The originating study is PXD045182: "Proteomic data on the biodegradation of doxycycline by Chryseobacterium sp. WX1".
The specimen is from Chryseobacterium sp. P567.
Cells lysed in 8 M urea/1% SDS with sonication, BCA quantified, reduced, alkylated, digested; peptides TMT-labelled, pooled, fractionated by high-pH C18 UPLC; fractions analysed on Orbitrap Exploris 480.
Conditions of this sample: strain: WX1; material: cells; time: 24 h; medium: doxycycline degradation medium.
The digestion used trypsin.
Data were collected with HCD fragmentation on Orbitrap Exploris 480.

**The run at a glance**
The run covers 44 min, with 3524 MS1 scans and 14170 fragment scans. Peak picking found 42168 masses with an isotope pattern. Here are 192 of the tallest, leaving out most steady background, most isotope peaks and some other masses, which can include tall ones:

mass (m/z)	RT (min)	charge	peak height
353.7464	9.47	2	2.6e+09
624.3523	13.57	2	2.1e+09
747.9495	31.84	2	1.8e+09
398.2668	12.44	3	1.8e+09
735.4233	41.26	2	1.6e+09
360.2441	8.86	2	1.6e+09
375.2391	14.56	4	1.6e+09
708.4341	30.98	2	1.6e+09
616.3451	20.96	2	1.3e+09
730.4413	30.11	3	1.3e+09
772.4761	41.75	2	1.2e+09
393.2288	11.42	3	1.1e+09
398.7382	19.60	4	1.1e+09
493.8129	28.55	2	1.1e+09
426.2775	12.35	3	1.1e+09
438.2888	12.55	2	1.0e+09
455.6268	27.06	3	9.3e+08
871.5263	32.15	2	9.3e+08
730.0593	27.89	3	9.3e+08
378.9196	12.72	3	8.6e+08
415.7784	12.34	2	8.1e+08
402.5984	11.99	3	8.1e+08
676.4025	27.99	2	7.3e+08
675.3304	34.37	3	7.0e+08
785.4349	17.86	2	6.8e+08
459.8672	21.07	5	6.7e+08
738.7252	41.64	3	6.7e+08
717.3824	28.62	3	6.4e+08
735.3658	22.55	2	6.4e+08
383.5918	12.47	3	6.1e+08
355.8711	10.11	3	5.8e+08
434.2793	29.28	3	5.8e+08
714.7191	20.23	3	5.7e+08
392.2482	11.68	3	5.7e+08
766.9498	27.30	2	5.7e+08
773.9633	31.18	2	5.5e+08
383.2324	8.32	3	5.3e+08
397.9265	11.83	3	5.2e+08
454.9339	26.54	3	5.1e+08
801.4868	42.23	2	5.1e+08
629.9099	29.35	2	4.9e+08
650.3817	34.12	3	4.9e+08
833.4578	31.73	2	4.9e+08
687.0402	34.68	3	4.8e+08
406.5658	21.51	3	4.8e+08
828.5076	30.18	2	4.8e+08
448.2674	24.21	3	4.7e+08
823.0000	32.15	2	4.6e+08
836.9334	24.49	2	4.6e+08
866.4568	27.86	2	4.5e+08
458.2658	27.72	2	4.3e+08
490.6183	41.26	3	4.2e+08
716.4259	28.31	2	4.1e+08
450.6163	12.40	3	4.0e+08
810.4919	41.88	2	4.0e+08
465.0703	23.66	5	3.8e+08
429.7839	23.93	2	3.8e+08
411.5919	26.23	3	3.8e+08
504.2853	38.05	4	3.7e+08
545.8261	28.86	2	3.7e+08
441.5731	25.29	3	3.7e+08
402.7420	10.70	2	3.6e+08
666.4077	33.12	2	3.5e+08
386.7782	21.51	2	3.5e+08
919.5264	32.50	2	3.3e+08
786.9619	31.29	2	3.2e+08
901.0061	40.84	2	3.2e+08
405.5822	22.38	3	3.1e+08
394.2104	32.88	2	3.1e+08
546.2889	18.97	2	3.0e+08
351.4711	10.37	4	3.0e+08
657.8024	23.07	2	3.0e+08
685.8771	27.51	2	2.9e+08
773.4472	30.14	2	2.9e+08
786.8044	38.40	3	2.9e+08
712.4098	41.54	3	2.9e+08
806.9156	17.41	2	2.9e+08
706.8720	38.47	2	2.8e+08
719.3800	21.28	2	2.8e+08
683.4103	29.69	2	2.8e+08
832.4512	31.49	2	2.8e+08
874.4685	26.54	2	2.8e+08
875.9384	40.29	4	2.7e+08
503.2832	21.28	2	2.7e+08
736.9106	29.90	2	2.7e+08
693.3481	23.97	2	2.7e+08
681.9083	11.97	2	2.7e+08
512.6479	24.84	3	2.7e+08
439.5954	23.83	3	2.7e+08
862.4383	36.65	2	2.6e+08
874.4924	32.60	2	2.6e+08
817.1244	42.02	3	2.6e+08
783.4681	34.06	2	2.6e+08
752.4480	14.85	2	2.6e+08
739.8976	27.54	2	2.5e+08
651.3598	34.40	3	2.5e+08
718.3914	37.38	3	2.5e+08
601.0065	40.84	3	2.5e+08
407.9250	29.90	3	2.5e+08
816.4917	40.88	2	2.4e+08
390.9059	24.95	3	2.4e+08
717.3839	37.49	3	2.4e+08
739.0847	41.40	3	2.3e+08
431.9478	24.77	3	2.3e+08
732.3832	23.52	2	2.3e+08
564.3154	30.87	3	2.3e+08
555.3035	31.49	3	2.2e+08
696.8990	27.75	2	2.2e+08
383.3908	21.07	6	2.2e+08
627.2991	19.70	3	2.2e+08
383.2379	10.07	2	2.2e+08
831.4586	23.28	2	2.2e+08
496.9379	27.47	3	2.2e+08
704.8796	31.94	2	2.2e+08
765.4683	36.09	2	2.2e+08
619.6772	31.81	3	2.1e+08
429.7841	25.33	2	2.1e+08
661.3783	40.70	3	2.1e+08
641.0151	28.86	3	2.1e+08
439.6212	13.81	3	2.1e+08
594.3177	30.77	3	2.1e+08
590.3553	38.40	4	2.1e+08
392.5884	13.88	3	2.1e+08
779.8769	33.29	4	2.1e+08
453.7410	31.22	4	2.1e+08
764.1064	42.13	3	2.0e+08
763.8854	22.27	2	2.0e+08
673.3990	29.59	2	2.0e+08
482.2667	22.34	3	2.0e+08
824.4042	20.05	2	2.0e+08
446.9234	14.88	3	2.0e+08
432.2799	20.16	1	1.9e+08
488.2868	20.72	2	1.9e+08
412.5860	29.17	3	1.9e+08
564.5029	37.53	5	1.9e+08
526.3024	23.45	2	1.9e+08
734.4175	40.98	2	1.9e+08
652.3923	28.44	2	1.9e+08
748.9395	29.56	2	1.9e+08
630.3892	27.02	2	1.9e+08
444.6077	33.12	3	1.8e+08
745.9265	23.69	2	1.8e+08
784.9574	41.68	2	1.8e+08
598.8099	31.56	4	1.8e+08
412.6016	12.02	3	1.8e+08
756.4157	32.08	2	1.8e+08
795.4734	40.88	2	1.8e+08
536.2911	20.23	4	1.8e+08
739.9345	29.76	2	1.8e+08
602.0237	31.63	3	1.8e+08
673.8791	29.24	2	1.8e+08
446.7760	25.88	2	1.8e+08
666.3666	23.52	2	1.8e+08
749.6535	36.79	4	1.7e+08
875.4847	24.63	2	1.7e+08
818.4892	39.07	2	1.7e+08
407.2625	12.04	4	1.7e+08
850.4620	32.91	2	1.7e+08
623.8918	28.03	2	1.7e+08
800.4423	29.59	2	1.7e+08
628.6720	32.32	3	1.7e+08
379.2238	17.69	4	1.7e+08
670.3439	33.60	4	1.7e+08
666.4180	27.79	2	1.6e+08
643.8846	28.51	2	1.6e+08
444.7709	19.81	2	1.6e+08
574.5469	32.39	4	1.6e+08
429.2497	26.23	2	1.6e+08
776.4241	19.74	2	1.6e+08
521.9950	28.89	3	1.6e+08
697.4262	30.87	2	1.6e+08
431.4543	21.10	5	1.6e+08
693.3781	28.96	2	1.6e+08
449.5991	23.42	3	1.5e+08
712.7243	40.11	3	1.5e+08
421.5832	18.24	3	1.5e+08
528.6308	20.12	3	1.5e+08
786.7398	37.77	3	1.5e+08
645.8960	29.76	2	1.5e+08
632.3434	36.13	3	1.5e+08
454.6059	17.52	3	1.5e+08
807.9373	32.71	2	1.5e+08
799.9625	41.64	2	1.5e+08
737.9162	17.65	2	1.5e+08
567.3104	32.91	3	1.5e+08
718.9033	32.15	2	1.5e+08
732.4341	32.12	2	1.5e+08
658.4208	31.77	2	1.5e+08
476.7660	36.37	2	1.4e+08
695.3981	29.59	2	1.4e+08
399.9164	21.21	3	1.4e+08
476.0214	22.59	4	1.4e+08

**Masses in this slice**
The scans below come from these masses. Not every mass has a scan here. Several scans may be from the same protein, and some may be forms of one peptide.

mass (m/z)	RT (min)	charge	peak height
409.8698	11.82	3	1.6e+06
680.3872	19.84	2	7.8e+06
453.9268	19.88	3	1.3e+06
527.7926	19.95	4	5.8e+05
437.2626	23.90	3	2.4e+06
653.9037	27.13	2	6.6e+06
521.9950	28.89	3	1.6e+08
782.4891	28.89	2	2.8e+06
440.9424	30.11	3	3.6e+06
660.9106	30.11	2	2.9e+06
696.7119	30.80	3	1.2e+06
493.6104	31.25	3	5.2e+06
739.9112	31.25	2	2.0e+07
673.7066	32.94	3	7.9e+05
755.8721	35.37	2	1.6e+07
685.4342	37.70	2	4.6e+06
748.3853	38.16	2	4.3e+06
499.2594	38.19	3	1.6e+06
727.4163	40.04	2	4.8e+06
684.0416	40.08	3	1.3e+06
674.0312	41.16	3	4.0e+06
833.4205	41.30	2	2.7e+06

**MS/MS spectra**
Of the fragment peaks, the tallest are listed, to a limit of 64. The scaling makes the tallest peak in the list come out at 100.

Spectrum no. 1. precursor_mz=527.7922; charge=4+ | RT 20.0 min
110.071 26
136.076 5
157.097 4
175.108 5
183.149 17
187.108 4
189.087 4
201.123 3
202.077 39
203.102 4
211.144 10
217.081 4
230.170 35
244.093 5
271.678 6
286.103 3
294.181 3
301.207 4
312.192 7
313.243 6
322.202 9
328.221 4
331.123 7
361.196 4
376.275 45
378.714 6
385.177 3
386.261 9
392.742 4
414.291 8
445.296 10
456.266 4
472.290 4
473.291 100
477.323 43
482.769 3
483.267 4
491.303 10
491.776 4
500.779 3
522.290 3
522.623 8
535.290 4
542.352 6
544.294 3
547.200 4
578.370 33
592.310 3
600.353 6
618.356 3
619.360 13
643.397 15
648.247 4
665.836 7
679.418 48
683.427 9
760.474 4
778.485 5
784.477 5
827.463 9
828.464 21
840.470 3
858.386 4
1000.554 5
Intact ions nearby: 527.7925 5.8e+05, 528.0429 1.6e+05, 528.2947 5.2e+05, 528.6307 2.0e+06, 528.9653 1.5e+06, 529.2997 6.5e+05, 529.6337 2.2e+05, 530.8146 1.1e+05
Peak labels:
| m/z | ion |
|---|---|
| 376.28 | y1 |
| 477.32 | y2 |
| 578.37 | y3 |
| 679.42 | y4 |
| 778.49 | y5 |
| 473.29 | b2 |
| 683.43 | b4 |
| 784.48 | b5 |
| 392.74 | b5++ |
| 1000.55 | b7 |
| 500.78 | b7++ |
| 544.29 | b8++ |
| 665.84 | b10++ |
| 760.47 | y5-H2O |
| 456.27 | b2-NH3 |
| 491.78 | b7-H2O++ |
| 535.29 | b8-H2O++ |
| 592.31 | b9-H2O++ |
| 445.30 | a2 |
| 542.35 | a3 |
| 175.11 | int. TT-CO |
| 183.15 | int. PL-CO |
| 189.09 | int. TS |
| 201.12 | int. VT |
| 203.10 | int. TT |
| 211.14 | int. PL |
| 217.08 | int. SE |
| 244.09 | int. NE |
| 294.18 | int. PLT-H2O |
| 312.19 | int. PLT |
| 331.12 | int. ESN |
| 230.17 | tag ion |
What it could be:
1. DK(tmt)PLTSESNEVTTTK(tmt)	99%

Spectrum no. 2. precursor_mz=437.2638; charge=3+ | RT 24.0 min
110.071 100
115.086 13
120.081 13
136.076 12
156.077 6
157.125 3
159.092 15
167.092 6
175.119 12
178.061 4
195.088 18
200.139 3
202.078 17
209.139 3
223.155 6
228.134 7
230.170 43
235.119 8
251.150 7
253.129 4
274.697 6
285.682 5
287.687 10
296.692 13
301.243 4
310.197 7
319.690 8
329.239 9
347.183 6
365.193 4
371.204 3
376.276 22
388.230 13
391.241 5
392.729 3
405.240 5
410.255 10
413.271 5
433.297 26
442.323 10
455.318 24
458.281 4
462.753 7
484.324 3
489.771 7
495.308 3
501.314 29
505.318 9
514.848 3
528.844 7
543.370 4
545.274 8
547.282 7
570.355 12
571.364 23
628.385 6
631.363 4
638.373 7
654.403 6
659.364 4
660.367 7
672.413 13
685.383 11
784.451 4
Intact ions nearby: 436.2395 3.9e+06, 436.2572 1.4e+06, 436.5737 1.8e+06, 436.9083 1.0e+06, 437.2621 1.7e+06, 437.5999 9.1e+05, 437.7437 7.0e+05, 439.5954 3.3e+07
Peak labels:
| m/z | ion |
|---|---|
| 175.12 | y1 |
| 388.23 | y3 |
| 501.31 | y4 |
| 638.37 | y5 |
| 319.69 | y5++ |
| 329.24 | b1 |
| 442.32 | b2 |
| 571.36 | b3 |
| 672.41 | b4 |
| 405.24 | b5++ |
| 371.20 | y3-NH3 |
| 654.40 | b4-H2O |
| 301.24 | a1 |
| 543.37 | a3 |
| 365.19 | int. HLN |
| 110.07 | imm H |
| 230.17 | tag ion |
What it could be:
1. (tmt)-VLETHLNVR	99%

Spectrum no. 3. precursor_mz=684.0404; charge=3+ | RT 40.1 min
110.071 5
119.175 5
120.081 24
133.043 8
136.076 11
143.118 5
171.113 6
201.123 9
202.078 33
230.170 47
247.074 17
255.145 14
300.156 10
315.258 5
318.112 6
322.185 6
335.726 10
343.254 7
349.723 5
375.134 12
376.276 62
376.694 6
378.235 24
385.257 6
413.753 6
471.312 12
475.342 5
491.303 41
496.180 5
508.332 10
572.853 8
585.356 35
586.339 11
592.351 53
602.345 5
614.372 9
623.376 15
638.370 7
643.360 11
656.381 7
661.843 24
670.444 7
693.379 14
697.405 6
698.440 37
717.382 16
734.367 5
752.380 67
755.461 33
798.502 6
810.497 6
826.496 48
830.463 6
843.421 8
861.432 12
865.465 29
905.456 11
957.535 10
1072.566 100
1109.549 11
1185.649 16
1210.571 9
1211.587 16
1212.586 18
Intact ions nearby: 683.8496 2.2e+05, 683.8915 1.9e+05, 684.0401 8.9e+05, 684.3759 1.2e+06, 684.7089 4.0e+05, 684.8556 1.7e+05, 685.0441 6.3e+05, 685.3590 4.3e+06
Peak labels:
| m/z | ion |
|---|---|
| 376.28 | y1 |
| 491.30 | y2 |
| 592.35 | y3 |
| 752.38 | y4 |
| 376.69 | y4++ |
| 865.47 | y5 |
| 343.25 | b1 |
| 471.31 | b2 |
| 585.36 | b3 |
| 698.44 | b4 |
| 755.46 | b5 |
| 826.50 | b6 |
| 957.54 | b7 |
| 1072.57 | b8 |
| 1185.65 | b9 |
| 734.37 | y4-H2O |
| 315.26 | a1 |
| 670.44 | a4 |
| 798.50 | a6 |
| 143.12 | int. IG-CO |
| 171.11 | int. IG |
| 247.07 | int. MD |
| 318.11 | int. AMD |
| 375.13 | int. GAMD |
| 133.04 | imm C(cam) |
| 230.17 | tag ion |
What it could be:
1. (tmt)-IQNIGAMDILC(cam)TDK(tmt)	99%

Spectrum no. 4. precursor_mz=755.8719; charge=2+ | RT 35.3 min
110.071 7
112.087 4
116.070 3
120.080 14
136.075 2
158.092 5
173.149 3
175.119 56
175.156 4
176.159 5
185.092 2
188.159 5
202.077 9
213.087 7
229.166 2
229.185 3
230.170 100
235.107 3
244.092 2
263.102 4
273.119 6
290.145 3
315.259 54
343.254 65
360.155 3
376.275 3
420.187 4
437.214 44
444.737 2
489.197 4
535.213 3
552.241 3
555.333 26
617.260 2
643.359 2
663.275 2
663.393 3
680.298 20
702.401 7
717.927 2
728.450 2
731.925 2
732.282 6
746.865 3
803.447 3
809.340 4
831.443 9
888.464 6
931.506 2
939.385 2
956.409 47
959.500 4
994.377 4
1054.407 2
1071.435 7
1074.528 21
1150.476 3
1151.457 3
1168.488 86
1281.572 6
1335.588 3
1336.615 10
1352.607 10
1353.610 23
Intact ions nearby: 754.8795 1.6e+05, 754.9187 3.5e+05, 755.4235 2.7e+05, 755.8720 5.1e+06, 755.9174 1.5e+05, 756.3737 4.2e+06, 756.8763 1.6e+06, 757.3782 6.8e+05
Peak labels:
| m/z | ion |
|---|---|
| 175.12 | y1 |
| 290.15 | y2 |
| 437.21 | y3 |
| 552.24 | y4 |
| 680.30 | y6 |
| 809.34 | y7 |
| 956.41 | y8 |
| 1071.44 | y9 |
| 1168.49 | y10 |
| 343.25 | b1 |
| 555.33 | b3 |
| 702.40 | b4 |
| 831.44 | b5 |
| 888.46 | b6 |
| 959.50 | b7 |
| 1074.53 | b8 |
| 1336.62 | b10 |
| 158.09 | y1-NH3 |
| 273.12 | y2-NH3 |
| 420.19 | y3-NH3 |
| 535.21 | y4-NH3 |
| 663.28 | y6-NH3 |
| 939.39 | y8-NH3 |
| 1054.41 | y9-NH3 |
| 1150.48 | y10-H2O |
| 1151.46 | y10-NH3 |
| 315.26 | a1 |
| 803.45 | a5 |
| 931.51 | a7 |
| 746.87 | p-H2O++ |
| 185.09 | int. PD-CO |
| 213.09 | int. PD |
| 235.11 | int. DF-CO |
| 244.09 | int. GAD |
| 263.10 | int. DF |
| 360.16 | int. PDF |
| 489.20 | int. PDFE |
| 617.26 | int. PDFEGA |
| 112.09 | imm R-NH3 |
| 120.08 | imm F |
| 230.17 | tag ion |
What it could be:
1. (tmt)-LPDFEGADFDR	99%

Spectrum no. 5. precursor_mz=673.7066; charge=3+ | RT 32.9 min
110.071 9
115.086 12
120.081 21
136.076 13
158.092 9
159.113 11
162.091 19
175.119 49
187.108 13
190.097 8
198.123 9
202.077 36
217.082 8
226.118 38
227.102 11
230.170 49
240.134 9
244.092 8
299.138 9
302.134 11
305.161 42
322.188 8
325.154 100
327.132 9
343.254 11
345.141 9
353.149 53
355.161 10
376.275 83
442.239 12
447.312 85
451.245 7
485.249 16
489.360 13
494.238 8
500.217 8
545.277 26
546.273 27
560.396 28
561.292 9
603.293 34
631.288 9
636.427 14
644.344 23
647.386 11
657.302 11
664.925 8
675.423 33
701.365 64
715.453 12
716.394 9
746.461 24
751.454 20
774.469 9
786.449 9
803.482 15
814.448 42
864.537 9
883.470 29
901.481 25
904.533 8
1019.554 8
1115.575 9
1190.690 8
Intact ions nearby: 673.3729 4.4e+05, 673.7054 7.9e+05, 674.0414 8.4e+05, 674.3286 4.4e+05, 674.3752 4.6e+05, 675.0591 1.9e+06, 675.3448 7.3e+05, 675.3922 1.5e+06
Peak labels:
| m/z | ion |
|---|---|
| 376.28 | y1 |
| 447.31 | y2 |
| 560.40 | y3 |
| 675.42 | y4 |
| 746.46 | y5 |
| 803.48 | y6 |
| 904.53 | y7 |
| 1019.55 | y8 |
| 545.28 | b3 |
| 644.34 | b4 |
| 701.37 | b5 |
| 814.45 | b6 |
| 901.48 | b7 |
| 1115.58 | b9 |
| 786.45 | y6-NH3 |
| 883.47 | b7-H2O |
| 244.09 | int. GAD |
| 302.13 | int. SVD |
| 345.14 | int. DTGA |
| 230.17 | tag ion |
What it could be:
1. (tmt)-EADVGISVDTGADIAK(tmt)	99%

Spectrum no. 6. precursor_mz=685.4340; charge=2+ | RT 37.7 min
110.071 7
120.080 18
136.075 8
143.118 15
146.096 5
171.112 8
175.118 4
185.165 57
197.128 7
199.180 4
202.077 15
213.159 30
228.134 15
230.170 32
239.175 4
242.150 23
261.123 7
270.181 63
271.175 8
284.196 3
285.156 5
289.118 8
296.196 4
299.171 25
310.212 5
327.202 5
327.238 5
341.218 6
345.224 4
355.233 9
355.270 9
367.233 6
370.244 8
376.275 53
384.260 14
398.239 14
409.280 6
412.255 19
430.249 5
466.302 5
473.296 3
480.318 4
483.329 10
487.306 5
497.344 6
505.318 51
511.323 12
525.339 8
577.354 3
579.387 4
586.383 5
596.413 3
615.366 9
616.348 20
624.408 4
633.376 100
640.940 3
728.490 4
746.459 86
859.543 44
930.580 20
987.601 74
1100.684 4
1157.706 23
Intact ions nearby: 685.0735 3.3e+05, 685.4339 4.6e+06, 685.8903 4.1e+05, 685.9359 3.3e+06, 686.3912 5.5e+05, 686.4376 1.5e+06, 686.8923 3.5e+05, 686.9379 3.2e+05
Peak labels:
| m/z | ion |
|---|---|
| 376.28 | y1 |
| 505.32 | y2 |
| 633.38 | y3 |
| 746.46 | y4 |
| 859.54 | y5 |
| 930.58 | y6 |
| 987.60 | y7 |
| 1100.68 | y8 |
| 1157.71 | y9 |
| 213.16 | b2 |
| 270.18 | b3 |
| 511.32 | b6 |
| 624.41 | b7 |
| 487.31 | y2-H2O |
| 615.37 | y3-H2O |
| 616.35 | y3-NH3 |
| 185.17 | a2 |
| 483.33 | a6 |
| 596.41 | a7 |
| 143.12 | int. IG-CO |
| 171.11 | int. IG |
| 228.13 | int. GIG |
| 242.15 | int. IQ |
| 284.20 | int. IGI |
| 299.17 | int. GIGA |
| 341.22 | int. IGIG |
| 355.23 | int. LIQ |
| 230.17 | tag ion |
What it could be:
1. VIGIGALIQEK(tmt)	65%
2. VIGIGAIIQEK(tmt)	35%

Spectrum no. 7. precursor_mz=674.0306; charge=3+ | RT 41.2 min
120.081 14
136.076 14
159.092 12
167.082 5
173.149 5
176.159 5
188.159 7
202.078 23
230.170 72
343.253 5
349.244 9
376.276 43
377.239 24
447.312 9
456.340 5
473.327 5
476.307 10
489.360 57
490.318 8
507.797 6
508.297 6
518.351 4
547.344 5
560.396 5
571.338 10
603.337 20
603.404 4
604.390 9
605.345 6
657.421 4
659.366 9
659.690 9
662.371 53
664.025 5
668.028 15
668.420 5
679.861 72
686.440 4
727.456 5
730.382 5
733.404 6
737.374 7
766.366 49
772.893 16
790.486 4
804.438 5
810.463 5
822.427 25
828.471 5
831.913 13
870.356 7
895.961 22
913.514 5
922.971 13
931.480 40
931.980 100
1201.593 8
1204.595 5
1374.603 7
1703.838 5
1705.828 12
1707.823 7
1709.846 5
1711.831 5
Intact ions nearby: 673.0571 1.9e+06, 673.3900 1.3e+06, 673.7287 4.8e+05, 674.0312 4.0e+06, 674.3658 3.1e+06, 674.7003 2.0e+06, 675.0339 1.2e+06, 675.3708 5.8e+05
Peak labels: no assignments
What it could be: no confident match

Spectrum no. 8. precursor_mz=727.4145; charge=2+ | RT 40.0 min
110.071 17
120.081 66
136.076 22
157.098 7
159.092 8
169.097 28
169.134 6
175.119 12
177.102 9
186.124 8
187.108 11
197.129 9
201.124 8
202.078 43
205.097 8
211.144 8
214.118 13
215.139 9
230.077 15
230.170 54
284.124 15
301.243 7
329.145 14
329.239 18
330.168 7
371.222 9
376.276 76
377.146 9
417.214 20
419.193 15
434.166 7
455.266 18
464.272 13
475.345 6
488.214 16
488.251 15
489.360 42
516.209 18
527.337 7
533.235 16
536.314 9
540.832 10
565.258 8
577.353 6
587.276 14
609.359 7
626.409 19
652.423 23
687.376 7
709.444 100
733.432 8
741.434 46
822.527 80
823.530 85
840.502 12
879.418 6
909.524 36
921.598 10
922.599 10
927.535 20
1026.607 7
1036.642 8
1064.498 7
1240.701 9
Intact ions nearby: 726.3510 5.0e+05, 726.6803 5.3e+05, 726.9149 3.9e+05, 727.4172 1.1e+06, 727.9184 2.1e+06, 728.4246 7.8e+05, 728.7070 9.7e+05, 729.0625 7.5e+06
Peak labels:
| m/z | ion |
|---|---|
| 376.28 | y1 |
| 489.36 | y2 |
| 652.42 | y3 |
| 709.44 | y4 |
| 822.53 | y5 |
| 921.60 | y6 |
| 157.10 | b2 |
| 419.19 | b4 |
| 533.24 | b5 |
| 516.21 | b5-NH3 |
| 329.15 | int. DNV |
| 377.15 | int. FDN |
| 434.17 | int. GFDN |
| 120.08 | imm F |
| 136.08 | imm Y |
| 230.17 | tag ion |
| 922.60 | y6 13C |
What it could be:
1. VGFDNVLGYLK(tmt)	65%
2. VGFDNVIGYLK(tmt)	35%

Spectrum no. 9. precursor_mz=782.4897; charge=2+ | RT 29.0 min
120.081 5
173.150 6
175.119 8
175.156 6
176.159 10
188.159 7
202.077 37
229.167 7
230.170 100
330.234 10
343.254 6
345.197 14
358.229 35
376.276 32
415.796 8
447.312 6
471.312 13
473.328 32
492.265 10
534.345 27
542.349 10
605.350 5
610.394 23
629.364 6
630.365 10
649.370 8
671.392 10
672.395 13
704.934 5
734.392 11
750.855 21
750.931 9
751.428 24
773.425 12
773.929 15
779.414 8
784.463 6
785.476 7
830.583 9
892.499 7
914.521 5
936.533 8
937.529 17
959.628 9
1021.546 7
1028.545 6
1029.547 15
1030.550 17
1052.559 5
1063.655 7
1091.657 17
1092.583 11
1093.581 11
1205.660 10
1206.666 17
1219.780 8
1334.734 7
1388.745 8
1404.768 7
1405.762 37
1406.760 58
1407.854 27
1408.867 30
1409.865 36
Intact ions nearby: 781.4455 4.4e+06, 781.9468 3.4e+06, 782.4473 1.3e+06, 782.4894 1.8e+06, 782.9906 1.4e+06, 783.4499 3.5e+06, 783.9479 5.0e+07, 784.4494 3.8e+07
Peak labels:
| m/z | ion |
|---|---|
| 376.28 | y1 |
| 473.33 | y2 |
| 830.58 | y3 |
| 959.63 | y4 |
| 1219.78 | y6 |
| 610.39 | y6++ |
| 345.20 | b1 |
| 492.27 | b2 |
| 605.35 | b3 |
| 734.39 | b4 |
| 1091.66 | b5 |
| 471.31 | y4-H2O++ |
| 1063.66 | a5 |
| 120.08 | imm F |
| 230.17 | tag ion |
What it could be:
1. (tmt)-DFLEK(tmt)PK(tmt)	98%

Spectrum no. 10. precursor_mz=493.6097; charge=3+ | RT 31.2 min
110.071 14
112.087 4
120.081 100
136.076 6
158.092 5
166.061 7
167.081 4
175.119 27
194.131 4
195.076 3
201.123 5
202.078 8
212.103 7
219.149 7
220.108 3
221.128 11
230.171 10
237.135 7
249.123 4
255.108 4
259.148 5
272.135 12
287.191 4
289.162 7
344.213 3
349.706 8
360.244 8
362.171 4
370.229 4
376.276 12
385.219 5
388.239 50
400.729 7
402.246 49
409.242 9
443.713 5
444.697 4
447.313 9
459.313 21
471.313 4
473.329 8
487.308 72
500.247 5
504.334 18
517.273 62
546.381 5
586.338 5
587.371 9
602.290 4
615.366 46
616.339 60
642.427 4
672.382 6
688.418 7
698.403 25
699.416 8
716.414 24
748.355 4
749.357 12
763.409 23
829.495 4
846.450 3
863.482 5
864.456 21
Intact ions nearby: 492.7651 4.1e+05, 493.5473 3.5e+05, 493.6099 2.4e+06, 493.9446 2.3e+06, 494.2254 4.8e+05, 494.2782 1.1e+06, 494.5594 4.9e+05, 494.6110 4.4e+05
Peak labels:
| m/z | ion |
|---|---|
| 175.12 | y1 |
| 289.16 | y2 |
| 402.25 | y3 |
| 517.27 | y4 |
| 616.34 | y5 |
| 763.41 | y6 |
| 864.46 | y7 |
| 287.19 | b1 |
| 388.24 | b2 |
| 487.31 | b3 |
| 615.37 | b4 |
| 716.41 | b5 |
| 863.48 | b6 |
| 158.09 | y1-NH3 |
| 272.14 | y2-NH3 |
| 385.22 | y3-NH3 |
| 500.25 | y4-NH3 |
| 370.23 | b2-H2O |
| 698.40 | b5-H2O |
| 846.45 | b6-NH3 |
| 360.24 | a2 |
| 459.31 | a3 |
| 587.37 | a4 |
| 688.42 | a5 |
| 201.12 | int. TV |
| 221.13 | int. TF-CO |
| 249.12 | int. TF |
| 362.17 | int. FVD |
| 112.09 | imm R-NH3 |
| 120.08 | imm F |
| 230.17 | tag ion |
What it could be:
1. (tmt)-GTVQTFVDLNR	99%

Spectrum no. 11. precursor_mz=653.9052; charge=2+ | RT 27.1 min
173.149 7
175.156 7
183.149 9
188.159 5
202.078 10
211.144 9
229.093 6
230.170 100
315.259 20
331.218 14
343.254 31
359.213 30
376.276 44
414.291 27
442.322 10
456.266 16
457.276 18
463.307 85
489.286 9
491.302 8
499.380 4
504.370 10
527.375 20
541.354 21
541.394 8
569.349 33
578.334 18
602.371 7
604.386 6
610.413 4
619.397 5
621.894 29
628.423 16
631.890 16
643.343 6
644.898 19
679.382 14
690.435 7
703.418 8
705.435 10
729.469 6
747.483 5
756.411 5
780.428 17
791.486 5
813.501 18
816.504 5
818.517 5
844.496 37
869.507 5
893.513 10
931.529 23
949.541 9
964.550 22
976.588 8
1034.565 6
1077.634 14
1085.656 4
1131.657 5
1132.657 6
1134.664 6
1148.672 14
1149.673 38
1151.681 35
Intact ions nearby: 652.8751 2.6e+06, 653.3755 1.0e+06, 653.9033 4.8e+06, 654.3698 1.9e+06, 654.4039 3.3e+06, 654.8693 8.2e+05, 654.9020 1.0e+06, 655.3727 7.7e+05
Peak labels:
| m/z | ion |
|---|---|
| 376.28 | y1 |
| 491.30 | y2 |
| 604.39 | y3 |
| 705.44 | y4 |
| 818.52 | y5 |
| 976.59 | y7 |
| 331.22 | b1 |
| 489.29 | b3 |
| 602.37 | b4 |
| 703.42 | b5 |
| 816.50 | b6 |
| 931.53 | b7 |
| 644.90 | p-H2O++ |
| 230.17 | tag ion |
What it could be:
1. (tmt)-TGTLTLDK(tmt)	99%

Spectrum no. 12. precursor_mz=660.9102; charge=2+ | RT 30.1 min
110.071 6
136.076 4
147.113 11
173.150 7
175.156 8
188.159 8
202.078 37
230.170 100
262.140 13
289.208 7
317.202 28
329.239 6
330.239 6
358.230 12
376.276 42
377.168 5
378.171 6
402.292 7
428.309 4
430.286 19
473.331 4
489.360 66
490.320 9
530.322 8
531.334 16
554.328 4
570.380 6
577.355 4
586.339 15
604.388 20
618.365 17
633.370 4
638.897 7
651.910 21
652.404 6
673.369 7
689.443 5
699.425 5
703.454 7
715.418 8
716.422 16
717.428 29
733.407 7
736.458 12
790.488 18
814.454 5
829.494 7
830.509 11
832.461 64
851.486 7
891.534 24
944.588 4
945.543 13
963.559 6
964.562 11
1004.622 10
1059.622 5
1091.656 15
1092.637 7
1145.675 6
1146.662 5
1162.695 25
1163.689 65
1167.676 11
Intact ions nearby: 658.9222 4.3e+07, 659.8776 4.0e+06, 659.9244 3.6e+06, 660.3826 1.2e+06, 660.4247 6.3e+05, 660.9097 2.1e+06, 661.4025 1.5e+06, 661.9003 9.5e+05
Peak labels:
| m/z | ion |
|---|---|
| 376.28 | y1 |
| 489.36 | y2 |
| 604.39 | y3 |
| 703.45 | y4 |
| 790.49 | y5 |
| 891.53 | y6 |
| 1004.62 | y7 |
| 317.20 | b1 |
| 430.29 | b2 |
| 531.33 | b3 |
| 618.37 | b4 |
| 717.43 | b5 |
| 832.46 | b6 |
| 945.54 | b7 |
| 699.43 | b5-H2O |
| 814.45 | b6-H2O |
| 289.21 | a1 |
| 402.29 | a2 |
| 689.44 | a5 |
| 651.91 | p-H2O++ |
| 652.40 | p-NH3++ |
| 230.17 | tag ion |
What it could be:
1. (tmt)-SLTSVDLK(tmt)	99%

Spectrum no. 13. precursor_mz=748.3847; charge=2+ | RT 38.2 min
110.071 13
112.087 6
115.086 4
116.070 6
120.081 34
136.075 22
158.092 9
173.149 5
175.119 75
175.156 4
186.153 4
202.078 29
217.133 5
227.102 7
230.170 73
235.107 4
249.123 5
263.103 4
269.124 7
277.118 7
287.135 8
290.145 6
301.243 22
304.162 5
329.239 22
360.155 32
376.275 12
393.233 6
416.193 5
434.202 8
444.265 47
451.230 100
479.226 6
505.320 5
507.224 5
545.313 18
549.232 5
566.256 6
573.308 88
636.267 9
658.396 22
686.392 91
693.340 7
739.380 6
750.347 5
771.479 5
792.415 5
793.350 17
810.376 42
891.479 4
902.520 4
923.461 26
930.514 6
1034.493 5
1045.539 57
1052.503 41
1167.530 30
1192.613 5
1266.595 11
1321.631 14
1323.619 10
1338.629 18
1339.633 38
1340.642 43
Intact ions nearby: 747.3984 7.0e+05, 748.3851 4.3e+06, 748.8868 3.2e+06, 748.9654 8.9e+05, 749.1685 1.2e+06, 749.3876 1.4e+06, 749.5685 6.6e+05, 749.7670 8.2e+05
Peak labels:
| m/z | ion |
|---|---|
| 175.12 | y1 |
| 304.16 | y2 |
| 451.23 | y3 |
| 566.26 | y4 |
| 810.38 | y6 |
| 923.46 | y7 |
| 1052.50 | y8 |
| 1167.53 | y9 |
| 329.24 | b1 |
| 444.27 | b2 |
| 573.31 | b3 |
| 686.39 | b4 |
| 930.51 | b6 |
| 1045.54 | b7 |
| 1192.61 | b8 |
| 158.09 | y1-NH3 |
| 287.14 | y2-NH3 |
| 434.20 | y3-NH3 |
| 549.23 | y4-NH3 |
| 793.35 | y6-NH3 |
| 1034.49 | y8-H2O |
| 301.24 | a1 |
| 545.31 | a3 |
| 658.40 | a4 |
| 902.52 | a6 |
| 739.38 | p-H2O++ |
| 235.11 | int. FD-CO |
| 249.12 | int. FE-CO |
| 263.10 | int. FD |
| 277.12 | int. FE |
| 360.16 | int. PFD |
| 507.22 | int. PFDF |
| 636.27 | int. PFDFE |
| 112.09 | imm R-NH3 |
| 120.08 | imm F |
| 230.17 | tag ion |
What it could be:
1. (tmt)-VDEIPFDFER	99%

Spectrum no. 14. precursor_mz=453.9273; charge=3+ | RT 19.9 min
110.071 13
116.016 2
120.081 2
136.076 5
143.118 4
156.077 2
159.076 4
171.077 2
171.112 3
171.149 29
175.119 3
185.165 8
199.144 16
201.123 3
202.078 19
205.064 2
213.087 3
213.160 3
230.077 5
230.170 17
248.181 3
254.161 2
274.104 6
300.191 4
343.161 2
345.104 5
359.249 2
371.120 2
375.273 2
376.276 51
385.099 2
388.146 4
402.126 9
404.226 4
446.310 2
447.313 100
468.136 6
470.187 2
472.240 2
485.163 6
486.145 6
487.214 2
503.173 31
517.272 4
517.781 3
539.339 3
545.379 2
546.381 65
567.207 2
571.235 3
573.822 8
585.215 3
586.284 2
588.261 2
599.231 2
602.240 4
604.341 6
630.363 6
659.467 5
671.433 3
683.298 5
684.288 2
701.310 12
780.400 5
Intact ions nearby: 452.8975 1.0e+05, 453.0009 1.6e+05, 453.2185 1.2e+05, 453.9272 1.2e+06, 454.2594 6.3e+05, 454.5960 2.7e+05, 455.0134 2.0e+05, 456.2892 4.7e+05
Peak labels:
| m/z | ion |
|---|---|
| 376.28 | y1 |
| 447.31 | y2 |
| 546.38 | y3 |
| 659.47 | y4 |
| 199.14 | b2 |
| 300.19 | b3 |
| 472.24 | b5 |
| 586.28 | b6 |
| 701.31 | b7 |
| 359.25 | y1-NH3 |
| 683.30 | b7-H2O |
| 684.29 | b7-NH3 |
| 171.15 | a2 |
| 143.12 | int. VA-CO |
| 159.08 | int. TG |
| 171.11 | int. VA |
| 185.17 | int. IV-CO |
| 201.12 | int. VT |
| 213.16 | int. IV |
| 230.08 | int. DN |
| 274.10 | int. TGD |
| 343.16 | int. NDI |
| 345.10 | int. DND |
| 388.15 | int. TGDN |
| 402.13 | int. GDND |
| 230.17 | tag ion |
What it could be:
1. VVTGDNDIVAK(tmt)	99%

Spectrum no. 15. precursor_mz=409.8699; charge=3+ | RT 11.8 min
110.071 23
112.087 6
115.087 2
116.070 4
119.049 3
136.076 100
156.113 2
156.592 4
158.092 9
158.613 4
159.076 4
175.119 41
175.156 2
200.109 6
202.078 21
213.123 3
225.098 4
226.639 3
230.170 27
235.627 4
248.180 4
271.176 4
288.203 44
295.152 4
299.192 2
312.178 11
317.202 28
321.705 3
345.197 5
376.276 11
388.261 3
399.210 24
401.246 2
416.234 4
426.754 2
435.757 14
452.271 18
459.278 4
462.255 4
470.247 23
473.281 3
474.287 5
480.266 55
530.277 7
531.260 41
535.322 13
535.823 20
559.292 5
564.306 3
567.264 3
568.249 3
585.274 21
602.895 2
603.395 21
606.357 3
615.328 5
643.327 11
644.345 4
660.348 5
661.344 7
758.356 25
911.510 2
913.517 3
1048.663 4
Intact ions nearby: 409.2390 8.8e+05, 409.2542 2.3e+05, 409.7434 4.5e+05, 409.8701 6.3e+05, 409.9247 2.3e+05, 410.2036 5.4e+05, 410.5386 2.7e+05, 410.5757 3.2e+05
Peak labels:
| m/z | ion |
|---|---|
| 175.12 | y1 |
| 312.18 | y2 |
| 156.59 | y2++ |
| 399.21 | y3 |
| 200.11 | y3++ |
| 470.25 | y4 |
| 235.63 | y4++ |
| 585.27 | y5 |
| 317.20 | b1 |
| 480.27 | b2 |
| 643.33 | b3 |
| 758.36 | b4 |
| 158.09 | y1-NH3 |
| 295.15 | y2-NH3 |
| 567.26 | y5-H2O |
| 568.25 | y5-NH3 |
| 462.26 | b2-H2O |
| 452.27 | a2 |
| 615.33 | a3 |
| 159.08 | int. AS |
| 225.10 | int. SH |
| 110.07 | imm H |
| 112.09 | imm R-NH3 |
| 136.08 | imm Y |
| 230.17 | tag ion |
What it could be:
1. (tmt)-SYYDASHR	99%

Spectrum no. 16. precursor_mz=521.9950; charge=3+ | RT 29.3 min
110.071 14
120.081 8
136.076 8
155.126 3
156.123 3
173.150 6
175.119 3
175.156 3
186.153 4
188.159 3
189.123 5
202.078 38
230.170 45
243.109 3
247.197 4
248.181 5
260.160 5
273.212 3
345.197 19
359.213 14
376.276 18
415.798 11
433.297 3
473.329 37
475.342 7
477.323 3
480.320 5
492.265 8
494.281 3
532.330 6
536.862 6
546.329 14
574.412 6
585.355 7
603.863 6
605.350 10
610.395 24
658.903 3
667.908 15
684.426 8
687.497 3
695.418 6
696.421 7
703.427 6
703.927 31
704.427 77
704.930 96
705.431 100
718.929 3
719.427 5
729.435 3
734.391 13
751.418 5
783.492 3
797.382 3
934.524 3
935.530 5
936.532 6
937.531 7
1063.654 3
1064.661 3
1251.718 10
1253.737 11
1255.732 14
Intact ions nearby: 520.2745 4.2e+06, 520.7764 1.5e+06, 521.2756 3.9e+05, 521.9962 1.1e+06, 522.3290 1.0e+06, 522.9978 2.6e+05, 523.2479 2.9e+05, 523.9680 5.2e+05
The same neutral mass as scan 9, at another charge and at about the same time. The peaks in common include scan 9's b1, b2, b3, b4, y1, y2 and y6++.
Peak labels:
| m/z | ion |
|---|---|
| 376.28 | y1 |
| 473.33 | y2 |
| 415.80 | y3++ |
| 480.32 | y4++ |
| 536.86 | y5++ |
| 610.40 | y6++ |
| 345.20 | b1 |
| 492.27 | b2 |
| 605.35 | b3 |
| 734.39 | b4 |
| 546.33 | b5++ |
| 120.08 | imm F |
| 230.17 | tag ion |
What it could be:
1. (tmt)-DFLEK(tmt)PK(tmt)	99%

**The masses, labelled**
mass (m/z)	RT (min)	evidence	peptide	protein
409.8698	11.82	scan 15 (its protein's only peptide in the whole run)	(tmt)-SYYDASHR	T9SS type A sorting domain-containing protein (A0A411DHK3) (rests on one peptide)
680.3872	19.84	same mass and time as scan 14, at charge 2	VVTGDNDIVAK(tmt)	mgtA
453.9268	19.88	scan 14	VVTGDNDIVAK(tmt)	mgtA
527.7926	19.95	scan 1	DK(tmt)PLTSESNEVTTTK(tmt)	YceI family protein (A0A5R9PRM5)
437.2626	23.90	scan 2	(tmt)-VLETHLNVR	mgtA
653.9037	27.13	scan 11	(tmt)-TGTLTLDK(tmt)	mgtA
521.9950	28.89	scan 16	(tmt)-DFLEK(tmt)PK(tmt)	mgtA
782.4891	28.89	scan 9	(tmt)-DFLEK(tmt)PK(tmt)	mgtA
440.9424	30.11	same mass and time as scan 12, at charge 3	(tmt)-SLTSVDLK(tmt)	YceI family protein (A0A5R9PRM5)
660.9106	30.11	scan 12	(tmt)-SLTSVDLK(tmt)	YceI family protein (A0A5R9PRM5)
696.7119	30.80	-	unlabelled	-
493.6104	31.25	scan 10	(tmt)-GTVQTFVDLNR	Tail-specific protease (A0A411DS04)
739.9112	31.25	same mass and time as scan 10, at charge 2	(tmt)-GTVQTFVDLNR	Tail-specific protease (A0A411DS04)
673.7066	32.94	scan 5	(tmt)-EADVGISVDTGADIAK(tmt)	mgtA
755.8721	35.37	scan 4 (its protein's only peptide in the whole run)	(tmt)-LPDFEGADFDR	TssN family type VI secretion system protein (A0A411DMX2) (rests on one peptide)
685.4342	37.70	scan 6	VIGIGALIQEK(tmt) (I or L uncertain)	Tail-specific protease (A0A411DS04)
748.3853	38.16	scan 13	(tmt)-VDEIPFDFER	mgtA
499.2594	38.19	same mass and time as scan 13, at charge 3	(tmt)-VDEIPFDFER	mgtA
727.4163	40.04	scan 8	VGFDNVLGYLK(tmt) (I or L uncertain)	MBL fold metallo-hydrolase (A0A411DP71)
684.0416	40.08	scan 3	(tmt)-IQNIGAMDILC(cam)TDK(tmt)	mgtA
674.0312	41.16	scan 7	unlabelled	-
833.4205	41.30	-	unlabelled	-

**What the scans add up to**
- Scans 1 and 12: 2 peptides of YceI family protein (EG352_20090, A0A5R9PRM5, Chryseobacterium indologenes). These scans cover residues 25-39 and 97-104 of its 219 residues.
- Scans 2, 3, 5, 9, 11, 13, 14 and 16: 7 peptides of Magnesium-transporting ATPase, P-type 1 (mgtA, A0AAD0Z0D1, Chryseobacterium indologenes). These scans cover residues 341-362, 364-372, 420-429, 558-568, 642-657 and 743-749 of its 890 residues.
- Scans 6 and 10: 2 peptides of Tail-specific protease (EU348_19075, A0A411DS04, Chryseobacterium indologenes). These scans cover residues 268-278 and 510-520 of its 709 residues.